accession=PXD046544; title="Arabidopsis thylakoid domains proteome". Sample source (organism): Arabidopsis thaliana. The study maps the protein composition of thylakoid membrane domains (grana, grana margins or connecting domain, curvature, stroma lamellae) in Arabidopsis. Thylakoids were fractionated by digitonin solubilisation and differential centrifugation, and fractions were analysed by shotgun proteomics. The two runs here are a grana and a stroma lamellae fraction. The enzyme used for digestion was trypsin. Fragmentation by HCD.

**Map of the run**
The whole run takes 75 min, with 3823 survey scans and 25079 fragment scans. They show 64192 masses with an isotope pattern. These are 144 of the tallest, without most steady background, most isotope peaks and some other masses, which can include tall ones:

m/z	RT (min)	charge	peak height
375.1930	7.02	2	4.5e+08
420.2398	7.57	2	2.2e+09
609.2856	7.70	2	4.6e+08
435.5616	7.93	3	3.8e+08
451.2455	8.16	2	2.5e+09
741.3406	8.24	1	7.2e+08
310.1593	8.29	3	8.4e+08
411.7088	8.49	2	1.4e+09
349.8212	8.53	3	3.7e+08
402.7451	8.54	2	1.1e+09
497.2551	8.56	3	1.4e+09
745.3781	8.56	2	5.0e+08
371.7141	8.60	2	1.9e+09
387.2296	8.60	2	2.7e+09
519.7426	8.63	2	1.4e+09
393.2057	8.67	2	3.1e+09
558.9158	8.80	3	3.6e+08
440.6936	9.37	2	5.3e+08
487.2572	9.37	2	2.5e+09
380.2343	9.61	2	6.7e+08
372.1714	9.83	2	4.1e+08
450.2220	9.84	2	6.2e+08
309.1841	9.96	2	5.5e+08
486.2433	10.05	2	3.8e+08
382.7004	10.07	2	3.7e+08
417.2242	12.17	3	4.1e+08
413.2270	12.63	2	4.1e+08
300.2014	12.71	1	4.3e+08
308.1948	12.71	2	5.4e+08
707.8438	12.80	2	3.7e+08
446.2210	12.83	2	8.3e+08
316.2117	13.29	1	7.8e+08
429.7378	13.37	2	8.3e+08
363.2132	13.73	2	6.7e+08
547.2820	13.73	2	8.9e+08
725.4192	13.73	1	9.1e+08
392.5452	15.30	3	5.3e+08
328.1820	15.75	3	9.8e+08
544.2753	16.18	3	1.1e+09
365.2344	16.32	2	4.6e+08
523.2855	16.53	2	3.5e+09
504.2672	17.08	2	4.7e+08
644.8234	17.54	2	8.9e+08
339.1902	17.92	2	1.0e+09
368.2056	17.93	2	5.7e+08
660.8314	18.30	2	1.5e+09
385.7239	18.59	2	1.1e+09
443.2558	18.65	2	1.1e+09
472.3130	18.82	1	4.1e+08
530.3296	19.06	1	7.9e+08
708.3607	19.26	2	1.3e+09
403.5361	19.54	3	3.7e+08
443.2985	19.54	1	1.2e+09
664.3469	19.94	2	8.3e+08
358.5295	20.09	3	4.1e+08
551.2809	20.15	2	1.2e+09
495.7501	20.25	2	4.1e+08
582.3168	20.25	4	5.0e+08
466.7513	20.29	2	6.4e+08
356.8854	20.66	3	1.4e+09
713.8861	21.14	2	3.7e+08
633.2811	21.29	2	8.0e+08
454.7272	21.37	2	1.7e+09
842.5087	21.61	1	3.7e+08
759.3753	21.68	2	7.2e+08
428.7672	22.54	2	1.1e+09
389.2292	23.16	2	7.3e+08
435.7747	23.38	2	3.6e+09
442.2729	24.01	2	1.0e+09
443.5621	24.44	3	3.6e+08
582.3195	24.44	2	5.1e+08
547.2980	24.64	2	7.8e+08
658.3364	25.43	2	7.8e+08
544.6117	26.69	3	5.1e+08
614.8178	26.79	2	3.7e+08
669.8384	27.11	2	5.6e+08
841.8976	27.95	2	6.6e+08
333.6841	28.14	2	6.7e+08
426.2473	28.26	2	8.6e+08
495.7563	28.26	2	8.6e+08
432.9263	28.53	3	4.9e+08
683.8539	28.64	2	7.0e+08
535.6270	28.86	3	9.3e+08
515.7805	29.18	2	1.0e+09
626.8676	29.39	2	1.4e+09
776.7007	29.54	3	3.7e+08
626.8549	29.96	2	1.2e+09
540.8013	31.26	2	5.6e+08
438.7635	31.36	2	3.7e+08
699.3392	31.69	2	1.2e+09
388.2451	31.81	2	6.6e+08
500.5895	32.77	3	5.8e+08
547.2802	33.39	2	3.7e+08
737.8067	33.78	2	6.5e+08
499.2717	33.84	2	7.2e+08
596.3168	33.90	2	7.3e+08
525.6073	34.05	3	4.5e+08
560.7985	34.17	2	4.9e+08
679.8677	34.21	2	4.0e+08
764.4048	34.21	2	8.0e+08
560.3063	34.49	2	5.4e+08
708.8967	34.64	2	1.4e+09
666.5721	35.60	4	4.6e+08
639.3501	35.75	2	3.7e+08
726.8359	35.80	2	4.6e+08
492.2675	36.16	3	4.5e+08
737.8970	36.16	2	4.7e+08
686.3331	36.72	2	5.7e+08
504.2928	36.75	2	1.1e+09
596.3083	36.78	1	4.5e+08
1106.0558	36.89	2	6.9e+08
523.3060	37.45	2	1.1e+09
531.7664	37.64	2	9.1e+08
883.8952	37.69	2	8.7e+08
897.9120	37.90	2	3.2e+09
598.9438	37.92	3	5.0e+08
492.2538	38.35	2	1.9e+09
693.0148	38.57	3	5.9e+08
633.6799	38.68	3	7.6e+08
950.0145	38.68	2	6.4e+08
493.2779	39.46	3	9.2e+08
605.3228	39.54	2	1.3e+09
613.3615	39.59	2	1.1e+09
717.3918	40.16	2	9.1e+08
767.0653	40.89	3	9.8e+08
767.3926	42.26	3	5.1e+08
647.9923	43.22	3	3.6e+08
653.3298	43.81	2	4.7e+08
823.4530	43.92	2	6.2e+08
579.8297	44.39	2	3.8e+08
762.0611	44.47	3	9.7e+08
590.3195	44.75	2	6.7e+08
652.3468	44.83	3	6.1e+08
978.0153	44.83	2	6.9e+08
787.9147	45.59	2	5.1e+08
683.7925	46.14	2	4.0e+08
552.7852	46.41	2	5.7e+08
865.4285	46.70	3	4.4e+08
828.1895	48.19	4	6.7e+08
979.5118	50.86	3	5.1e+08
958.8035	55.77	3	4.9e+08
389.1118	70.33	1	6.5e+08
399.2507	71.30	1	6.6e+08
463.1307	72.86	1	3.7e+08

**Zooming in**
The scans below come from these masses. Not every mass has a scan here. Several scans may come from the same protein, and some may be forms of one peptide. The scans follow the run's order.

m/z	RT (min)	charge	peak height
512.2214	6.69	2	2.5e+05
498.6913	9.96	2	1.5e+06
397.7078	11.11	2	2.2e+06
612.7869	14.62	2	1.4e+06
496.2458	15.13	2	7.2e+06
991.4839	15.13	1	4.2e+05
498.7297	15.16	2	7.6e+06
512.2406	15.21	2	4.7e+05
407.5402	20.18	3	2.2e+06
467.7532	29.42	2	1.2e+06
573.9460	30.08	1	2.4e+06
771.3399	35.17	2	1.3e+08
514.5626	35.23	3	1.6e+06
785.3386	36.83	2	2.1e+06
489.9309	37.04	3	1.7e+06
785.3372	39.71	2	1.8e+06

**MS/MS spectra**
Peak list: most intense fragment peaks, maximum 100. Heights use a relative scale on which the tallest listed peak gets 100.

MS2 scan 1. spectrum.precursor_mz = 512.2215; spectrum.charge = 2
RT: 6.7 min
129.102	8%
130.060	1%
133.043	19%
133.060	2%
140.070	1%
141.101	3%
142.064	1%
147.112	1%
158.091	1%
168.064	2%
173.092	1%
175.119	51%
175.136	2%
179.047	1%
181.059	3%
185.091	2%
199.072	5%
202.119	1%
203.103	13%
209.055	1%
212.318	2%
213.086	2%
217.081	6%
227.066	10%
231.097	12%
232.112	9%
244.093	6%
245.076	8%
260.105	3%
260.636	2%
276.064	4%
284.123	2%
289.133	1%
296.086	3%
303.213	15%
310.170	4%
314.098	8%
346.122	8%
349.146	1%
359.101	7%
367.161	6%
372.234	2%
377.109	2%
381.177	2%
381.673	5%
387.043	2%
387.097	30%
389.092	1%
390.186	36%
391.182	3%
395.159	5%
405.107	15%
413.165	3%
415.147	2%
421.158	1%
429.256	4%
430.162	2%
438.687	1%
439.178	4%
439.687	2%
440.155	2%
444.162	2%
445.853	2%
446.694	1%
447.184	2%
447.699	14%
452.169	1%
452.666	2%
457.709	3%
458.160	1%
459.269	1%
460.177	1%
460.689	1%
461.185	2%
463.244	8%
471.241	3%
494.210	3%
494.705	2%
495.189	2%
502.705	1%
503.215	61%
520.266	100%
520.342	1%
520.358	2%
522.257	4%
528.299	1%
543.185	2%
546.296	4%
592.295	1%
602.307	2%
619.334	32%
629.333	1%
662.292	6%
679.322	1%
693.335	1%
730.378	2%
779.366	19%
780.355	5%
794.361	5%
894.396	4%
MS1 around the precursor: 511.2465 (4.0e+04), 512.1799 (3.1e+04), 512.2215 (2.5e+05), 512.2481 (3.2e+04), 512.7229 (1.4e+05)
Marked peaks: imm C(cam) (133.043) | y1-NH3 (158.091) | y1 (175.119) | a2 (217.081) | b2-H2O (227.066) | internal C(+57.02)V-CO (232.112) | b2 (245.076) | internal C(+57.02)V (260.105) | y4++ (260.636) | internal DC(+57.02) (276.064) | internal C(+57.02)K (289.133) | y2 (303.213) | y5++ (310.170) | a3 (377.109) | y6-NH3++ (381.673) | b3-H2O (387.097) | y6++ (390.186) | b3 (405.107) | y7++ (447.699) | y3 (463.244) | precursor-H2O++ (503.215) | y4 (520.266) | b5-H2O (543.185) | y5-NH3 (602.307) | y5 (619.334) | y6 (779.366) | y7 (894.396)
Assignment: EDC(+57.02)VGC(+57.02)KR - very strong
From: Photosystem I iron-sulfur center (psaC, P62090)

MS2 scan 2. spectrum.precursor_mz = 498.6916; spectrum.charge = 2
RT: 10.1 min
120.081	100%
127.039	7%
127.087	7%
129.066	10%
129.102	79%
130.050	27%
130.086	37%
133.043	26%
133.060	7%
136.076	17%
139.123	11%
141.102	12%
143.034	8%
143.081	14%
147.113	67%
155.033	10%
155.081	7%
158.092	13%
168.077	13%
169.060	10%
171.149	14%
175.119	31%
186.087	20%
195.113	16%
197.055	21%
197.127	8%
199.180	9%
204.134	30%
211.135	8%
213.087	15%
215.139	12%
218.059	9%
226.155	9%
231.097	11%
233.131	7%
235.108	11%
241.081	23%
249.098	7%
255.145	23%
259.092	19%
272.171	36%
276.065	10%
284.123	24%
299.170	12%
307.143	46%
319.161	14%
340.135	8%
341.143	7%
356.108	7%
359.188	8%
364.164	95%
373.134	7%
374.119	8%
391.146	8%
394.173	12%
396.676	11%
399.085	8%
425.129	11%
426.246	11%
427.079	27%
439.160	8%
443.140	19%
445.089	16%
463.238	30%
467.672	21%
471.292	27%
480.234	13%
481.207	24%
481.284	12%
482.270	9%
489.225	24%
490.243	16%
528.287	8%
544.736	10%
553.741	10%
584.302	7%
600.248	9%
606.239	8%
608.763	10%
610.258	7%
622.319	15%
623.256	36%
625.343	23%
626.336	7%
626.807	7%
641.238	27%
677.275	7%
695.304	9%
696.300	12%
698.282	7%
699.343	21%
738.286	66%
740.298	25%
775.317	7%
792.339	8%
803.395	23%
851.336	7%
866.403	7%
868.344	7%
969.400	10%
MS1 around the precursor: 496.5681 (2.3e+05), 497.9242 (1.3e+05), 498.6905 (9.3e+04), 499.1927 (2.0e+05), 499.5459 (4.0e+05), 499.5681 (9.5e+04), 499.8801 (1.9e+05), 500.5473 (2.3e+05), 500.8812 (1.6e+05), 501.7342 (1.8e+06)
Marked peaks: y1-H2O (129.102) | b1 (130.050) | y1-NH3 (130.086) | imm C(cam) (133.043) | y1 (147.113) | a2 (231.097) | b2-H2O (241.081) | b2 (259.092) | y2 (307.143) | b3-H2O (356.108) | y3 (364.164) | b3 (374.119) | y5-NH3 (606.239) | y6 (738.286)
Assignment: (+27.99)-TEDC(+57.02)VGC(+57.02)K - moderate; alternatively T(+27.99)EDC(+57.02)VGC(+57.02)K - very weak
The doubt is over which residue is modified.
From: Photosystem I iron-sulfur center (psaC, P62090)

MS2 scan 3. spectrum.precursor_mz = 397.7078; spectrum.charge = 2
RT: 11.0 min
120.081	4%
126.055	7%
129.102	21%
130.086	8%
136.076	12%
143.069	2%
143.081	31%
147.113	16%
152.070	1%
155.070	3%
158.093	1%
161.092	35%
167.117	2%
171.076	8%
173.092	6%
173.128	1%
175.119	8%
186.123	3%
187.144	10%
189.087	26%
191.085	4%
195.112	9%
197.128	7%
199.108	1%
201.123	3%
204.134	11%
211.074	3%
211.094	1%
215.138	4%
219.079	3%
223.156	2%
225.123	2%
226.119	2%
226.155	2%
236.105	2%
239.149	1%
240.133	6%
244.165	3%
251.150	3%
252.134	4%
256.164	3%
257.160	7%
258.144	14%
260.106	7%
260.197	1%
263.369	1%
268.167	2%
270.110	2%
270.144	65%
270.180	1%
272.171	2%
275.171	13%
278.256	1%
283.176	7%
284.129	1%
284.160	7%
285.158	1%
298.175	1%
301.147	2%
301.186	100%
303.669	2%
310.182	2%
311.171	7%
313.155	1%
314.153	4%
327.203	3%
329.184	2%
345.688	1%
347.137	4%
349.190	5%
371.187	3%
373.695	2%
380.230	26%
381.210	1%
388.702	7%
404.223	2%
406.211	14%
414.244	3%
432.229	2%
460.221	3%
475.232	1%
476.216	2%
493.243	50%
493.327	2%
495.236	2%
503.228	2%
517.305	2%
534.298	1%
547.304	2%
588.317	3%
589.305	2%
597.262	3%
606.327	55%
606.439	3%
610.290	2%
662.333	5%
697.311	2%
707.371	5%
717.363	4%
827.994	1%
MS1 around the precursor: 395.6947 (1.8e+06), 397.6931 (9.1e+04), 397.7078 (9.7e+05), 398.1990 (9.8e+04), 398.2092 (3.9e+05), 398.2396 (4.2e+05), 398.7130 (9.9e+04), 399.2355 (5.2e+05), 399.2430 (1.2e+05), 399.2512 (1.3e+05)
Marked peaks: y1-H2O (129.102) | y1-NH3 (130.086) | y1 (147.113) | a2 (161.092) | b2-H2O (171.076) | b2 (189.087) | y2-H2O (257.160) | y2-NH3 (258.144) | y2 (275.171) | b3-H2O (284.160) | y5++ (303.669) | internal SMQ (347.137) | precursor-H2O++ (388.702) | y3 (406.211) | internal LSMQ (460.221) | y4-H2O (475.232) | y4-NH3 (476.216) | y4 (493.243) | y5-H2O (588.317) | y5-NH3 (589.305) | y5 (606.327) | y6 (707.371)
Assignment: STLSMQK - very strong
From: Photosystem II repair protein PSB27-H1, chloroplastic (PSB27-1, Q9LR64)

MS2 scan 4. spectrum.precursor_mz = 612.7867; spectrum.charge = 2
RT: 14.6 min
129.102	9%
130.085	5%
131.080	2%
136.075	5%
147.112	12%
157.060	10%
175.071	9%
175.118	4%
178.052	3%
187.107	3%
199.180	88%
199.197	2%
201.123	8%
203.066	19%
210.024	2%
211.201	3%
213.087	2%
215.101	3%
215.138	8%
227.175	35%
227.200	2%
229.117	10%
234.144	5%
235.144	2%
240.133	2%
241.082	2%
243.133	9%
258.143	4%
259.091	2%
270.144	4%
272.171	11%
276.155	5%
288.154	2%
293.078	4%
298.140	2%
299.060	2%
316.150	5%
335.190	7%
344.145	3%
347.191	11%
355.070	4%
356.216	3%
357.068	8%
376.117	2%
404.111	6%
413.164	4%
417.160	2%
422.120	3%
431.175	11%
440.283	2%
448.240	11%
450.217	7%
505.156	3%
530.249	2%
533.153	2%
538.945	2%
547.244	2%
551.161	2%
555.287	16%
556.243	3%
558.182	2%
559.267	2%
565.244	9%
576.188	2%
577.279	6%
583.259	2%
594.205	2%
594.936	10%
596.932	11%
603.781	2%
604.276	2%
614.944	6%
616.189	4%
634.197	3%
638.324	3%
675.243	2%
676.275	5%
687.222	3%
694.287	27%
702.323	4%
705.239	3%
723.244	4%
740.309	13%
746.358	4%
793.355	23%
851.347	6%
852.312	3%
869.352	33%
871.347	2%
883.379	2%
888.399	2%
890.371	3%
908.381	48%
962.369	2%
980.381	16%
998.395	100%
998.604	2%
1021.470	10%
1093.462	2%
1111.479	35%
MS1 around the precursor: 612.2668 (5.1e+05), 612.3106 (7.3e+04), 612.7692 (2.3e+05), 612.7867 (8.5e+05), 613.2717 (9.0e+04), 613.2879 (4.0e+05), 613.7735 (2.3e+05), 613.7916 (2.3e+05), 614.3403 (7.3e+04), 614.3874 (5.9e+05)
Marked peaks: y1-H2O (129.102) | y1-NH3 (130.085) | y1 (147.112) | a2 (199.180) | internal LE-CO (215.138) | b2 (227.175) | internal EE-H2O (241.082) | internal LE (243.133) | y2-H2O (258.143) | internal EE (259.091) | y2 (276.155) | internal EM(+31.99) (293.078) | y3 (347.191) | b3 (356.216) | internal EEM(+31.99)-H2O (404.111) | internal EEM(+31.99) (422.120) | internal ETAE (431.175) | y4 (448.240) | y9-H2O++ (547.244) | internal EEM(+31.99)E (551.161) | y9++ (556.243) | y5-H2O (559.267) | y5 (577.279) | precursor-H2O++ (603.781) | precursor-NH3++ (604.276) | y6 (740.309) | y7-H2O (851.347) | y7 (869.352) | y8-H2O (980.381) | y8 (998.395) | y9-H2O (1093.462) | y9 (1111.479)
Assignment: ILEEM(+31.99)ETAEK - strong
From: Photosystem II repair protein PSB27-H1, chloroplastic (PSB27-1, Q9LR64)

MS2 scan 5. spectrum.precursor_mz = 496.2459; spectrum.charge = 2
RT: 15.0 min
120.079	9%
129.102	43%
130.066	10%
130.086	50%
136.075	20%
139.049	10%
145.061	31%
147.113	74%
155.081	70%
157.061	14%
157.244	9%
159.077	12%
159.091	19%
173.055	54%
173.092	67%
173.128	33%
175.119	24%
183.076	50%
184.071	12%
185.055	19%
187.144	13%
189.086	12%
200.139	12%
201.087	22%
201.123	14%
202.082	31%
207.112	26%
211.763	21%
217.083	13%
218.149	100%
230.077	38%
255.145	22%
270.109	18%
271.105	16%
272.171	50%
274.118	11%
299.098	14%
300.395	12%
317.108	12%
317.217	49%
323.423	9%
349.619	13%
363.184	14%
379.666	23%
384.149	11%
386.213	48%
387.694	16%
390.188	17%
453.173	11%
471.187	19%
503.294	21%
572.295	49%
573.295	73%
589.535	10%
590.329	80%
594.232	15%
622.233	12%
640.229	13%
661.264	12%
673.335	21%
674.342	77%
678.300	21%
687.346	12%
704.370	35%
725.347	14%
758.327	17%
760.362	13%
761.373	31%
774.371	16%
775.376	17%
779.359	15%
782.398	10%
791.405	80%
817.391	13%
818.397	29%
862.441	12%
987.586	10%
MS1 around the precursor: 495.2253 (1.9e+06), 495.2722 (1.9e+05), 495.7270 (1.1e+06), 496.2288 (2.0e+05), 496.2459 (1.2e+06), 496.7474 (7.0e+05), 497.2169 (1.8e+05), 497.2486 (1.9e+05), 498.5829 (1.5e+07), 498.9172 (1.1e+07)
Marked peaks: y1-H2O (129.102) | y1-NH3 (130.086) | y1 (147.113) | internal AS (159.077) | imm W (159.091) | a2 (173.092) | b2-H2O (183.076) | internal SN-H2O (184.071) | y2-H2O (200.139) | b2 (201.087) | y2-NH3 (201.123) | internal SN (202.082) | y2 (218.149) | b3-H2O (270.109) | internal SW (274.118) | y3 (317.217) | b4-H2O (384.149) | y7-NH3++ (387.694) | b5-H2O (471.187) | y4 (503.294) | y5-NH3 (573.295) | y5 (590.329) | y6-NH3 (687.346) | y6 (704.370) | y7-NH3 (774.371) | y7 (791.405) | y8 (862.441)
Assignment: EASNSWVAK - very strong
From: Photosystem II repair protein PSB27-H1, chloroplastic (PSB27-1, Q9LR64)
Likely also present: DGGSTWNPR (2+, m/z 495.23): b2 (173.055) | y1 (175.119) | b3 (230.077) | y2 (272.171) | b4 (317.108) | y3 (386.213) | y4 (572.295) | y7 (817.391)

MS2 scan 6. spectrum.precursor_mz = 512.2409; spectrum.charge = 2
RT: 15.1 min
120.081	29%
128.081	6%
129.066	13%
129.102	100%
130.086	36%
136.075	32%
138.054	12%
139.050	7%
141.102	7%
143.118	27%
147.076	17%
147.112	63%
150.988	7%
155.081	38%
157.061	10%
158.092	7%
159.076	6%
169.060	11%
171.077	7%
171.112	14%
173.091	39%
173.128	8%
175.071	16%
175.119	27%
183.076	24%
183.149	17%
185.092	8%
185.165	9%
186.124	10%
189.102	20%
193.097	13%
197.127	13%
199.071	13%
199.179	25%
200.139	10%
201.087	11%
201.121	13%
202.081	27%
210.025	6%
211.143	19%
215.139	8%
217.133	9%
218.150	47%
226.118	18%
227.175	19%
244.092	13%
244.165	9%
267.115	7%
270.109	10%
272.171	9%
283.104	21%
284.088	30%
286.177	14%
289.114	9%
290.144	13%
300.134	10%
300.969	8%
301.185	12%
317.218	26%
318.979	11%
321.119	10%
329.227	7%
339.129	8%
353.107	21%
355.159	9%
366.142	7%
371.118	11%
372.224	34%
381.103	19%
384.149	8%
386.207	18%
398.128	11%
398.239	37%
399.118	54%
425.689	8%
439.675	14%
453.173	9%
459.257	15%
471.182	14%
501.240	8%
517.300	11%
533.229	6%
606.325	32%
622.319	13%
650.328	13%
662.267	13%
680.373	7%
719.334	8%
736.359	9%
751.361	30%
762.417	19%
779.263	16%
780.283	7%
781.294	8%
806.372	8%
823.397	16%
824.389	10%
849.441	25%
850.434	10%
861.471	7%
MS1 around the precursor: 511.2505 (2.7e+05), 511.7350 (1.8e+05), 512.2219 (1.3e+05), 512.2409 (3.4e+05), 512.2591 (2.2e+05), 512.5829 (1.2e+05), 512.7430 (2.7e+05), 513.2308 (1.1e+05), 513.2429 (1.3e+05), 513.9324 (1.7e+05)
Relative to scan 5, the neutral mass is about 31.99 Da heavier. Recurring here: that scan's b2, y1, y2 and y3. Shifted by that mass: scan 5's y5 to 622.319, y6 to 736.359, y7 to 823.397.
Marked peaks: y1-H2O (129.102) | y1-NH3 (130.086) | y1 (147.112) | a2 (173.091) | b2-H2O (183.076) | y2-H2O (200.139) | b2 (201.087) | y2-NH3 (201.121) | y2 (218.150) | b3-H2O (270.109) | internal SNS (289.114) | y3 (317.218) | b4-H2O (384.149) | b5-H2O (471.182) | y5 (622.319) | y6-NH3 (719.334) | y6 (736.359) | y7-NH3 (806.372) | y7 (823.397)
Assignment: EASNSW(+31.99)VAK - strong
From: Photosystem II repair protein PSB27-H1, chloroplastic (PSB27-1, Q9LR64)

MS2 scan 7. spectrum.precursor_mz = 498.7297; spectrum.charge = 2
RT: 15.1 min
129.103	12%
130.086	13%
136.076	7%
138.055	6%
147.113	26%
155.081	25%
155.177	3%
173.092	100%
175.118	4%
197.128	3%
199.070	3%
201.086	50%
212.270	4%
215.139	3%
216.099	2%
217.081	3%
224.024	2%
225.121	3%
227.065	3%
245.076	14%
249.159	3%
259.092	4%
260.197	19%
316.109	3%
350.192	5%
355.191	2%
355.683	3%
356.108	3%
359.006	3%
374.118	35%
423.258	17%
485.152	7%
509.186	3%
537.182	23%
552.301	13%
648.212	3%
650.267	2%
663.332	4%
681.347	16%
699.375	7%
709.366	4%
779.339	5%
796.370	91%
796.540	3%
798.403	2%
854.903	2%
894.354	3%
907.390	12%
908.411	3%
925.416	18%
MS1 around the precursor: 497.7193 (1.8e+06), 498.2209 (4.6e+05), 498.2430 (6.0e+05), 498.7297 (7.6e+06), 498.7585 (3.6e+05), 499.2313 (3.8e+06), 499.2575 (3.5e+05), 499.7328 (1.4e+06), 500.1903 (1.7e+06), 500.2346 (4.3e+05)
Marked peaks: y1-H2O (129.103) | y1-NH3 (130.086) | imm Y (136.076) | y1 (147.113) | a2 (173.092) | b2 (201.086) | internal ED-CO (217.081) | internal ED-H2O (227.065) | internal ED (245.076) | internal EE (259.092) | y2 (260.197) | b3 (316.109) | internal EDE-H2O (356.108) | internal EDE (374.118) | y3 (423.258) | internal DEEY (537.182) | y4 (552.301) | y5-H2O (663.332) | y5 (681.347) | y6-NH3 (779.339) | y6 (796.370) | y7 (925.416)
Assignment: AEDEEYIK - very strong
From: Photosystem II repair protein PSB27-H1, chloroplastic (PSB27-1, Q9LR64)

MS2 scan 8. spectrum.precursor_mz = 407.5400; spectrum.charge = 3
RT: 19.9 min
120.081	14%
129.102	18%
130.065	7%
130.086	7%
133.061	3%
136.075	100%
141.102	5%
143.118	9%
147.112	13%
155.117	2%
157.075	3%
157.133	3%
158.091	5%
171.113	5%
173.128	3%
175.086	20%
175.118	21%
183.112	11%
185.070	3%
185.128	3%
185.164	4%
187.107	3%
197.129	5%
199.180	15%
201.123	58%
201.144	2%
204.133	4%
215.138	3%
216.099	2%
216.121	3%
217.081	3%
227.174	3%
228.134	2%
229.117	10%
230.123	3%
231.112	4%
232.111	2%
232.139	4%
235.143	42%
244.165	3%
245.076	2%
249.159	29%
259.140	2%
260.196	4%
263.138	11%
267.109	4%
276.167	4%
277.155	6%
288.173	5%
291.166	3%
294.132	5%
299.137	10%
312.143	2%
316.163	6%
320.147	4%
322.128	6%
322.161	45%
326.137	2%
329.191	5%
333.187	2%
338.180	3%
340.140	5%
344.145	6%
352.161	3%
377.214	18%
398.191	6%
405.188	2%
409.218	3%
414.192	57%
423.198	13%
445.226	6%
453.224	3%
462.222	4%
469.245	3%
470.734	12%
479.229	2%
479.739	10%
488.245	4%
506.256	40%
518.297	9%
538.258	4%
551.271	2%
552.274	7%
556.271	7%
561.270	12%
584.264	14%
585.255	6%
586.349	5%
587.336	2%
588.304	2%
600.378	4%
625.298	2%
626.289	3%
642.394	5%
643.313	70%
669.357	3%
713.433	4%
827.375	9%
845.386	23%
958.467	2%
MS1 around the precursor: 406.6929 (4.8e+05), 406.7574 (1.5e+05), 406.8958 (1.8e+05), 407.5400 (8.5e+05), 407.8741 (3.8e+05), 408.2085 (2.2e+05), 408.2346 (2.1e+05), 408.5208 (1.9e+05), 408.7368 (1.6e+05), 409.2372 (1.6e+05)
Marked peaks: imm Y (136.075) | y1-NH3 (158.091) | y1 (175.118) | a2 (235.143) | internal YL-CO (249.159) | y2-NH3 (259.140) | b2 (263.138) | internal HE (267.109) | y2 (276.167) | internal YL (277.155) | internal W(+15.99)H-CO (312.143) | internal LW(+15.99) (316.163) | y5++ (322.161) | internal W(+15.99)H (340.140) | y3 (377.214) | y6-H2O++ (414.192) | y6++ (423.198) | internal LW(+15.99)H (453.224) | y7-H2O++ (470.734) | internal YLW(+15.99) (479.229) | y7++ (479.739) | y4-H2O (488.245) | y4 (506.256) | y8++ (561.270) | y5-H2O (625.298) | y5-NH3 (626.289) | y5 (643.313) | y6-H2O (827.375) | y6 (845.386) | y7 (958.467)
Assignment: VYLW(+15.99)HETTR - strong
From: Photosystem I iron-sulfur center (psaC, P62090)

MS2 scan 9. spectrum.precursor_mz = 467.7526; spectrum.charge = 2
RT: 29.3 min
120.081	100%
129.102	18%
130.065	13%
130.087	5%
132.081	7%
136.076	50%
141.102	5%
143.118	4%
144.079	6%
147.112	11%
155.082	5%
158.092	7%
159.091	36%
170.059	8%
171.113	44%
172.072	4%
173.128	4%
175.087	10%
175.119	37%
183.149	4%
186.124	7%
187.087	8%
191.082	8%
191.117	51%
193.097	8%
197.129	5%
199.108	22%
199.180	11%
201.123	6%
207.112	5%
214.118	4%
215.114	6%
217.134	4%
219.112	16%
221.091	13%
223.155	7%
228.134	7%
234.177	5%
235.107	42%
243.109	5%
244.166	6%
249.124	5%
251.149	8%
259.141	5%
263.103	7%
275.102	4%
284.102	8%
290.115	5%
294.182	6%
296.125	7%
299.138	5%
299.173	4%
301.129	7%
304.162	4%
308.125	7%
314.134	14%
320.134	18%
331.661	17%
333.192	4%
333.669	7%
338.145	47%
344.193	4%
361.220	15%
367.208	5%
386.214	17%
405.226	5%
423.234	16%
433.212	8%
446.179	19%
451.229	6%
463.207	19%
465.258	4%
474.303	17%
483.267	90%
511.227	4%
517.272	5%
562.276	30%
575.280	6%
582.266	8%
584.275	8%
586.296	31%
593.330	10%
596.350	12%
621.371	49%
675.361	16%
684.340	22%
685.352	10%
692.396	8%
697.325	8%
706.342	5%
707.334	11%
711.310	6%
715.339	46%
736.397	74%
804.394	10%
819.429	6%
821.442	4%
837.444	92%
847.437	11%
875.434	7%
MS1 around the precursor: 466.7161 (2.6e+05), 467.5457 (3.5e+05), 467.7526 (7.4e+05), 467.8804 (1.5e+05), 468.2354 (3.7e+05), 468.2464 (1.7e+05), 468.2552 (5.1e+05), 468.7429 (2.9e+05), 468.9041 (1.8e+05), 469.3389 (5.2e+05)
Marked peaks: imm F (120.081) | y1-NH3 (158.092) | a2 (171.113) | y1 (175.119) | b2 (199.108) | b3-H2O (296.125) | b3 (314.134) | y3-NH3 (344.193) | y3 (361.220) | y4 (474.303) | y5 (621.371) | y6 (736.397) | y7-H2O (819.429) | y7 (837.444)
Assignment: PTDFLSVR - very strong
From: Photosystem I iron-sulfur center (psaC, P62090)

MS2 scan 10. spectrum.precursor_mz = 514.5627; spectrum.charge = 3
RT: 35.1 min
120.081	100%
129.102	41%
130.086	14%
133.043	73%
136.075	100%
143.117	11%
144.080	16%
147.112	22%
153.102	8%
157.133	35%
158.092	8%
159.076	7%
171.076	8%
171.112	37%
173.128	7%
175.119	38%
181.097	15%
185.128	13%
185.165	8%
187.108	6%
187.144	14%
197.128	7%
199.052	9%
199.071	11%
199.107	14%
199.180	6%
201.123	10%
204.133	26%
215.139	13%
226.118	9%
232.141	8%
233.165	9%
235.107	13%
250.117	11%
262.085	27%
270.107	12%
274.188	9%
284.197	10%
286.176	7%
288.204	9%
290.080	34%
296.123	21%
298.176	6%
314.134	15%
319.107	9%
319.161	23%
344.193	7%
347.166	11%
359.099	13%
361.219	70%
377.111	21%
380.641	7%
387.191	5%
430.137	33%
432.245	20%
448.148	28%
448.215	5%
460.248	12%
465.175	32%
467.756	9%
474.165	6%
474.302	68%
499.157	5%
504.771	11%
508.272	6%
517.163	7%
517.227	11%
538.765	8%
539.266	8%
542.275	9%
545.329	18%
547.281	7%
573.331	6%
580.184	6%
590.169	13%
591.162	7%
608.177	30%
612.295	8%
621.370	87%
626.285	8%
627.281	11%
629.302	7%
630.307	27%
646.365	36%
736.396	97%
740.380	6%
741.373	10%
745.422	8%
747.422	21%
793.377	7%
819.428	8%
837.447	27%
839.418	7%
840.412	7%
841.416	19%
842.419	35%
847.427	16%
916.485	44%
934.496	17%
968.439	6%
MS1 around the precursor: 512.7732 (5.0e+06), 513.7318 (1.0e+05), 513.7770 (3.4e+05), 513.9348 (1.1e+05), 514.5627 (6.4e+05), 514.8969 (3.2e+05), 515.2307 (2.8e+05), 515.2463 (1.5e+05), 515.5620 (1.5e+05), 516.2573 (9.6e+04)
Relative to scan 9, this peptide measures about 607.18 Da heavier. The peaks in common include scan 9's y1, y3, y4, y5, y6 and y7.
Marked peaks: imm F (120.081) | a1 (133.043) | y1-NH3 (158.092) | internal SA (159.076) | internal PT-CO (171.112) | internal LS-CO (173.128) | y1 (175.119) | internal PT-H2O (181.097) | internal SV (187.108) | internal PT (199.107) | internal LS (201.123) | a2 (262.085) | y2 (274.188) | b2 (290.080) | internal PTD-H2O (296.123) | internal PTD (314.134) | internal SAC(+57.02) (319.107) | y3-NH3 (344.193) | b3-H2O (359.099) | y3 (361.219) | b3 (377.111) | b4-H2O (430.137) | b4 (448.148) | y8++ (467.756) | internal C(+57.02)PTD (474.165) | y4 (474.302) | y9-H2O++ (538.765) | y9-H2O++ isotope (539.266) | a5 (580.184) | b5-H2O (590.169) | b5 (608.177) | y5 (621.370) | y6 (736.396) | y7-H2O (819.428) | y7 (837.447) | y8-H2O (916.485) | y8 (934.496)
Assignment: C(+57.02)ESAC(+57.02)PTDFLSVR - very strong
From: Photosystem I iron-sulfur center (psaC, P62090)

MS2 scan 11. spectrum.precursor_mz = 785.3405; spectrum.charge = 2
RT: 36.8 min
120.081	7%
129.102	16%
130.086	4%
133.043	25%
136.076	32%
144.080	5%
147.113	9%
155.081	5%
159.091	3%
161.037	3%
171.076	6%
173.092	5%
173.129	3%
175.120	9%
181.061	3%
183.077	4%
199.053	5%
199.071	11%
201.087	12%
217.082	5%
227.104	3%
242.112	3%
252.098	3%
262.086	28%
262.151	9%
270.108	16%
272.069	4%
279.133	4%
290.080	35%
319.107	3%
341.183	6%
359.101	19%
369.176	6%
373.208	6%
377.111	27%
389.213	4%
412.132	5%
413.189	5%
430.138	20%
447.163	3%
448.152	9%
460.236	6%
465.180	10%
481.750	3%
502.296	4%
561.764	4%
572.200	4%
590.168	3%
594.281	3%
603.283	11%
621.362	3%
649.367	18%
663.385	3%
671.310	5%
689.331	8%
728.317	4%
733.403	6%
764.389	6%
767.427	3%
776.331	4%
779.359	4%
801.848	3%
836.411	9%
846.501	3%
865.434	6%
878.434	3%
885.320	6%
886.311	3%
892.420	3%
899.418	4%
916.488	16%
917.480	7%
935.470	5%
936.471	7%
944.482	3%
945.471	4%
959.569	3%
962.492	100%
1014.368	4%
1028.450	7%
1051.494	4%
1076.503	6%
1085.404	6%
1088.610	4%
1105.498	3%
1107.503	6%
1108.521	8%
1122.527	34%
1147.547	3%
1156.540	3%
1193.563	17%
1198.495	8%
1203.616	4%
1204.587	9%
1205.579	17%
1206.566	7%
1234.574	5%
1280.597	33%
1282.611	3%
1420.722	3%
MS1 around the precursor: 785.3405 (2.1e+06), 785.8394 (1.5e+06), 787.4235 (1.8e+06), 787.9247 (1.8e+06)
Compared with scan 10, the neutral mass is about 28.00 Da heavier. The peaks in common include scan 10's b2, b3, b4 and y1. Moved by the same mass: that scan's y3 to 389.213, y4 to 502.296, y5 to 649.367, y6 to 764.389, y7 to 865.434.
Marked peaks: imm F (120.081) | a1 (133.043) | y1 (175.120) | internal ES-H2O (199.071) | internal ES (217.082) | a2 (262.086) | b2-H2O (272.069) | b2 (290.080) | internal SAC(+57.02) (319.107) | b3-H2O (359.101) | b3 (377.111) | y3 (389.213) | b4-H2O (430.138) | b4 (448.152) | y8++ (481.750) | y4 (502.296) | y9++ (561.764) | b5-H2O (590.168) | y5 (649.367) | y6 (764.389) | precursor-H2O++ (776.331) | y7 (865.434) | y8-H2O (944.482) | y8-NH3 (945.471) | y8 (962.492) | y9-NH3 (1105.498) | y9 (1122.527) | y10 (1193.563) | y11 (1280.597)
Assignment: C(+57.02)ESAC(+57.02)PTDFLS(+27.99)VR - strong
From: Photosystem I iron-sulfur center (psaC, P62090)

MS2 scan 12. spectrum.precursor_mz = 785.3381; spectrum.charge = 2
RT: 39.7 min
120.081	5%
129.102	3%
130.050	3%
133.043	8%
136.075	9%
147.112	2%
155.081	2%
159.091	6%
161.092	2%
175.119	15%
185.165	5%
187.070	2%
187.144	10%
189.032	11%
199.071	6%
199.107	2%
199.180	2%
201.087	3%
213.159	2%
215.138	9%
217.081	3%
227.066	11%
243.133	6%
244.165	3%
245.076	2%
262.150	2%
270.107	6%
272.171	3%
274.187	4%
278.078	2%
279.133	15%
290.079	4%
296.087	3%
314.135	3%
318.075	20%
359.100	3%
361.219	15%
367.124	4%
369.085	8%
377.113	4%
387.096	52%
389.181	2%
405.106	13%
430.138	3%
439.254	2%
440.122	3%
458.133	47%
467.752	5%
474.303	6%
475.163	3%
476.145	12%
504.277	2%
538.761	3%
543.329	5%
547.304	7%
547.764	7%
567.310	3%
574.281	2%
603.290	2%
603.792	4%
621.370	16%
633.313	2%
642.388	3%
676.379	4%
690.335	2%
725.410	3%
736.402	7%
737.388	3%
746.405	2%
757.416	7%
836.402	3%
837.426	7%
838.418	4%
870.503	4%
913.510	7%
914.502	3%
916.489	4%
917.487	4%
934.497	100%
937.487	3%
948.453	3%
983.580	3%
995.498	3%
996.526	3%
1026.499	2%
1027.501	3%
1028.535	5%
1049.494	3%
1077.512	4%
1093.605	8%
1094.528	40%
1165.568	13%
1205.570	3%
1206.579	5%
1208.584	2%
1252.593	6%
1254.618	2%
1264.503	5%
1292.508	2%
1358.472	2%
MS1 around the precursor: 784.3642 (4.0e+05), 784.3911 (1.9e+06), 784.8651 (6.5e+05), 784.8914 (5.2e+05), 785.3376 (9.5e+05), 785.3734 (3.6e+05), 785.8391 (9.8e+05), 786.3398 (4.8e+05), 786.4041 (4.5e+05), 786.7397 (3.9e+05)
Compared with scan 10, this peptide measures about 28.00 Da heavier. Shared peaks include scan 10's y1, y2, y3, y4, y5, y6, y8 and y8++. Shifted by that mass: that scan's b2 to 318.075, b3 to 405.106, b4 to 476.145.
Marked peaks: imm F (120.081) | imm C(cam) (133.043) | y1 (175.119) | b1 (189.032) | internal ES-H2O (199.071) | internal PT (199.107) | internal ES (217.081) | y2 (274.187) | a2 (290.079) | internal PTD (314.135) | b2 (318.075) | y3 (361.219) | a3 (377.113) | b3-H2O (387.096) | b3 (405.106) | b4-H2O (458.133) | y8++ (467.752) | y4 (474.303) | b4 (476.145) | y9-H2O++ (538.761) | y9++ (547.764) | y10-H2O++ (574.281) | y5 (621.370) | y6 (736.402) | y8-H2O (916.489) | y8-H2O isotope (917.487) | y8 (934.497) | y9 (1094.528) | y10 (1165.568) | y11 (1252.593)
Assignment: (+27.99)-C(+57.02)ESAC(+57.02)PTDFLSVR - strong
From: Photosystem I iron-sulfur center (psaC, P62090)

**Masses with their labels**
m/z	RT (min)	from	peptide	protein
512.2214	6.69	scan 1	EDC(+57.02)VGC(+57.02)KR	psaC
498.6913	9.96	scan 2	(+27.99)-TEDC(+57.02)VGC(+57.02)K (site uncertain)	psaC
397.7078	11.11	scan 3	STLSMQK	PSB27-1
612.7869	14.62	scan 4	ILEEM(+31.99)ETAEK	PSB27-1
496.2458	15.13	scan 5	EASNSWVAK	PSB27-1
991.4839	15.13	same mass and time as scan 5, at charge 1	EASNSWVAK	PSB27-1
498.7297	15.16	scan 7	AEDEEYIK	PSB27-1
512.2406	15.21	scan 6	EASNSW(+31.99)VAK	PSB27-1
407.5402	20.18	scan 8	VYLW(+15.99)HETTR	psaC
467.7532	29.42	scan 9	PTDFLSVR	psaC
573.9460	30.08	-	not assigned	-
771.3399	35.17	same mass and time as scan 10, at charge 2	C(+57.02)ESAC(+57.02)PTDFLSVR	psaC
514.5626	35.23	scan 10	C(+57.02)ESAC(+57.02)PTDFLSVR	psaC
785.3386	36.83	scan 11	C(+57.02)ESAC(+57.02)PTDFLS(+27.99)VR	psaC
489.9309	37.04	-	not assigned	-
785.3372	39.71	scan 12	(+27.99)-C(+57.02)ESAC(+57.02)PTDFLSVR	psaC

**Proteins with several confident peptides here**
- Scans 1, 2, 8, 9, 10, 11 and 12: 5 peptides of Photosystem I iron-sulfur center (psaC, P62090). These scans cover residues 45-75 of its 81 residues.
- Scans 3, 4, 5, 6 and 7: 4 peptides of Photosystem II repair protein PSB27-H1, chloroplastic (PSB27-1, Q9LR64). These scans cover residues 69-76, 87-93, 107-115 and 159-168 of its 174 residues.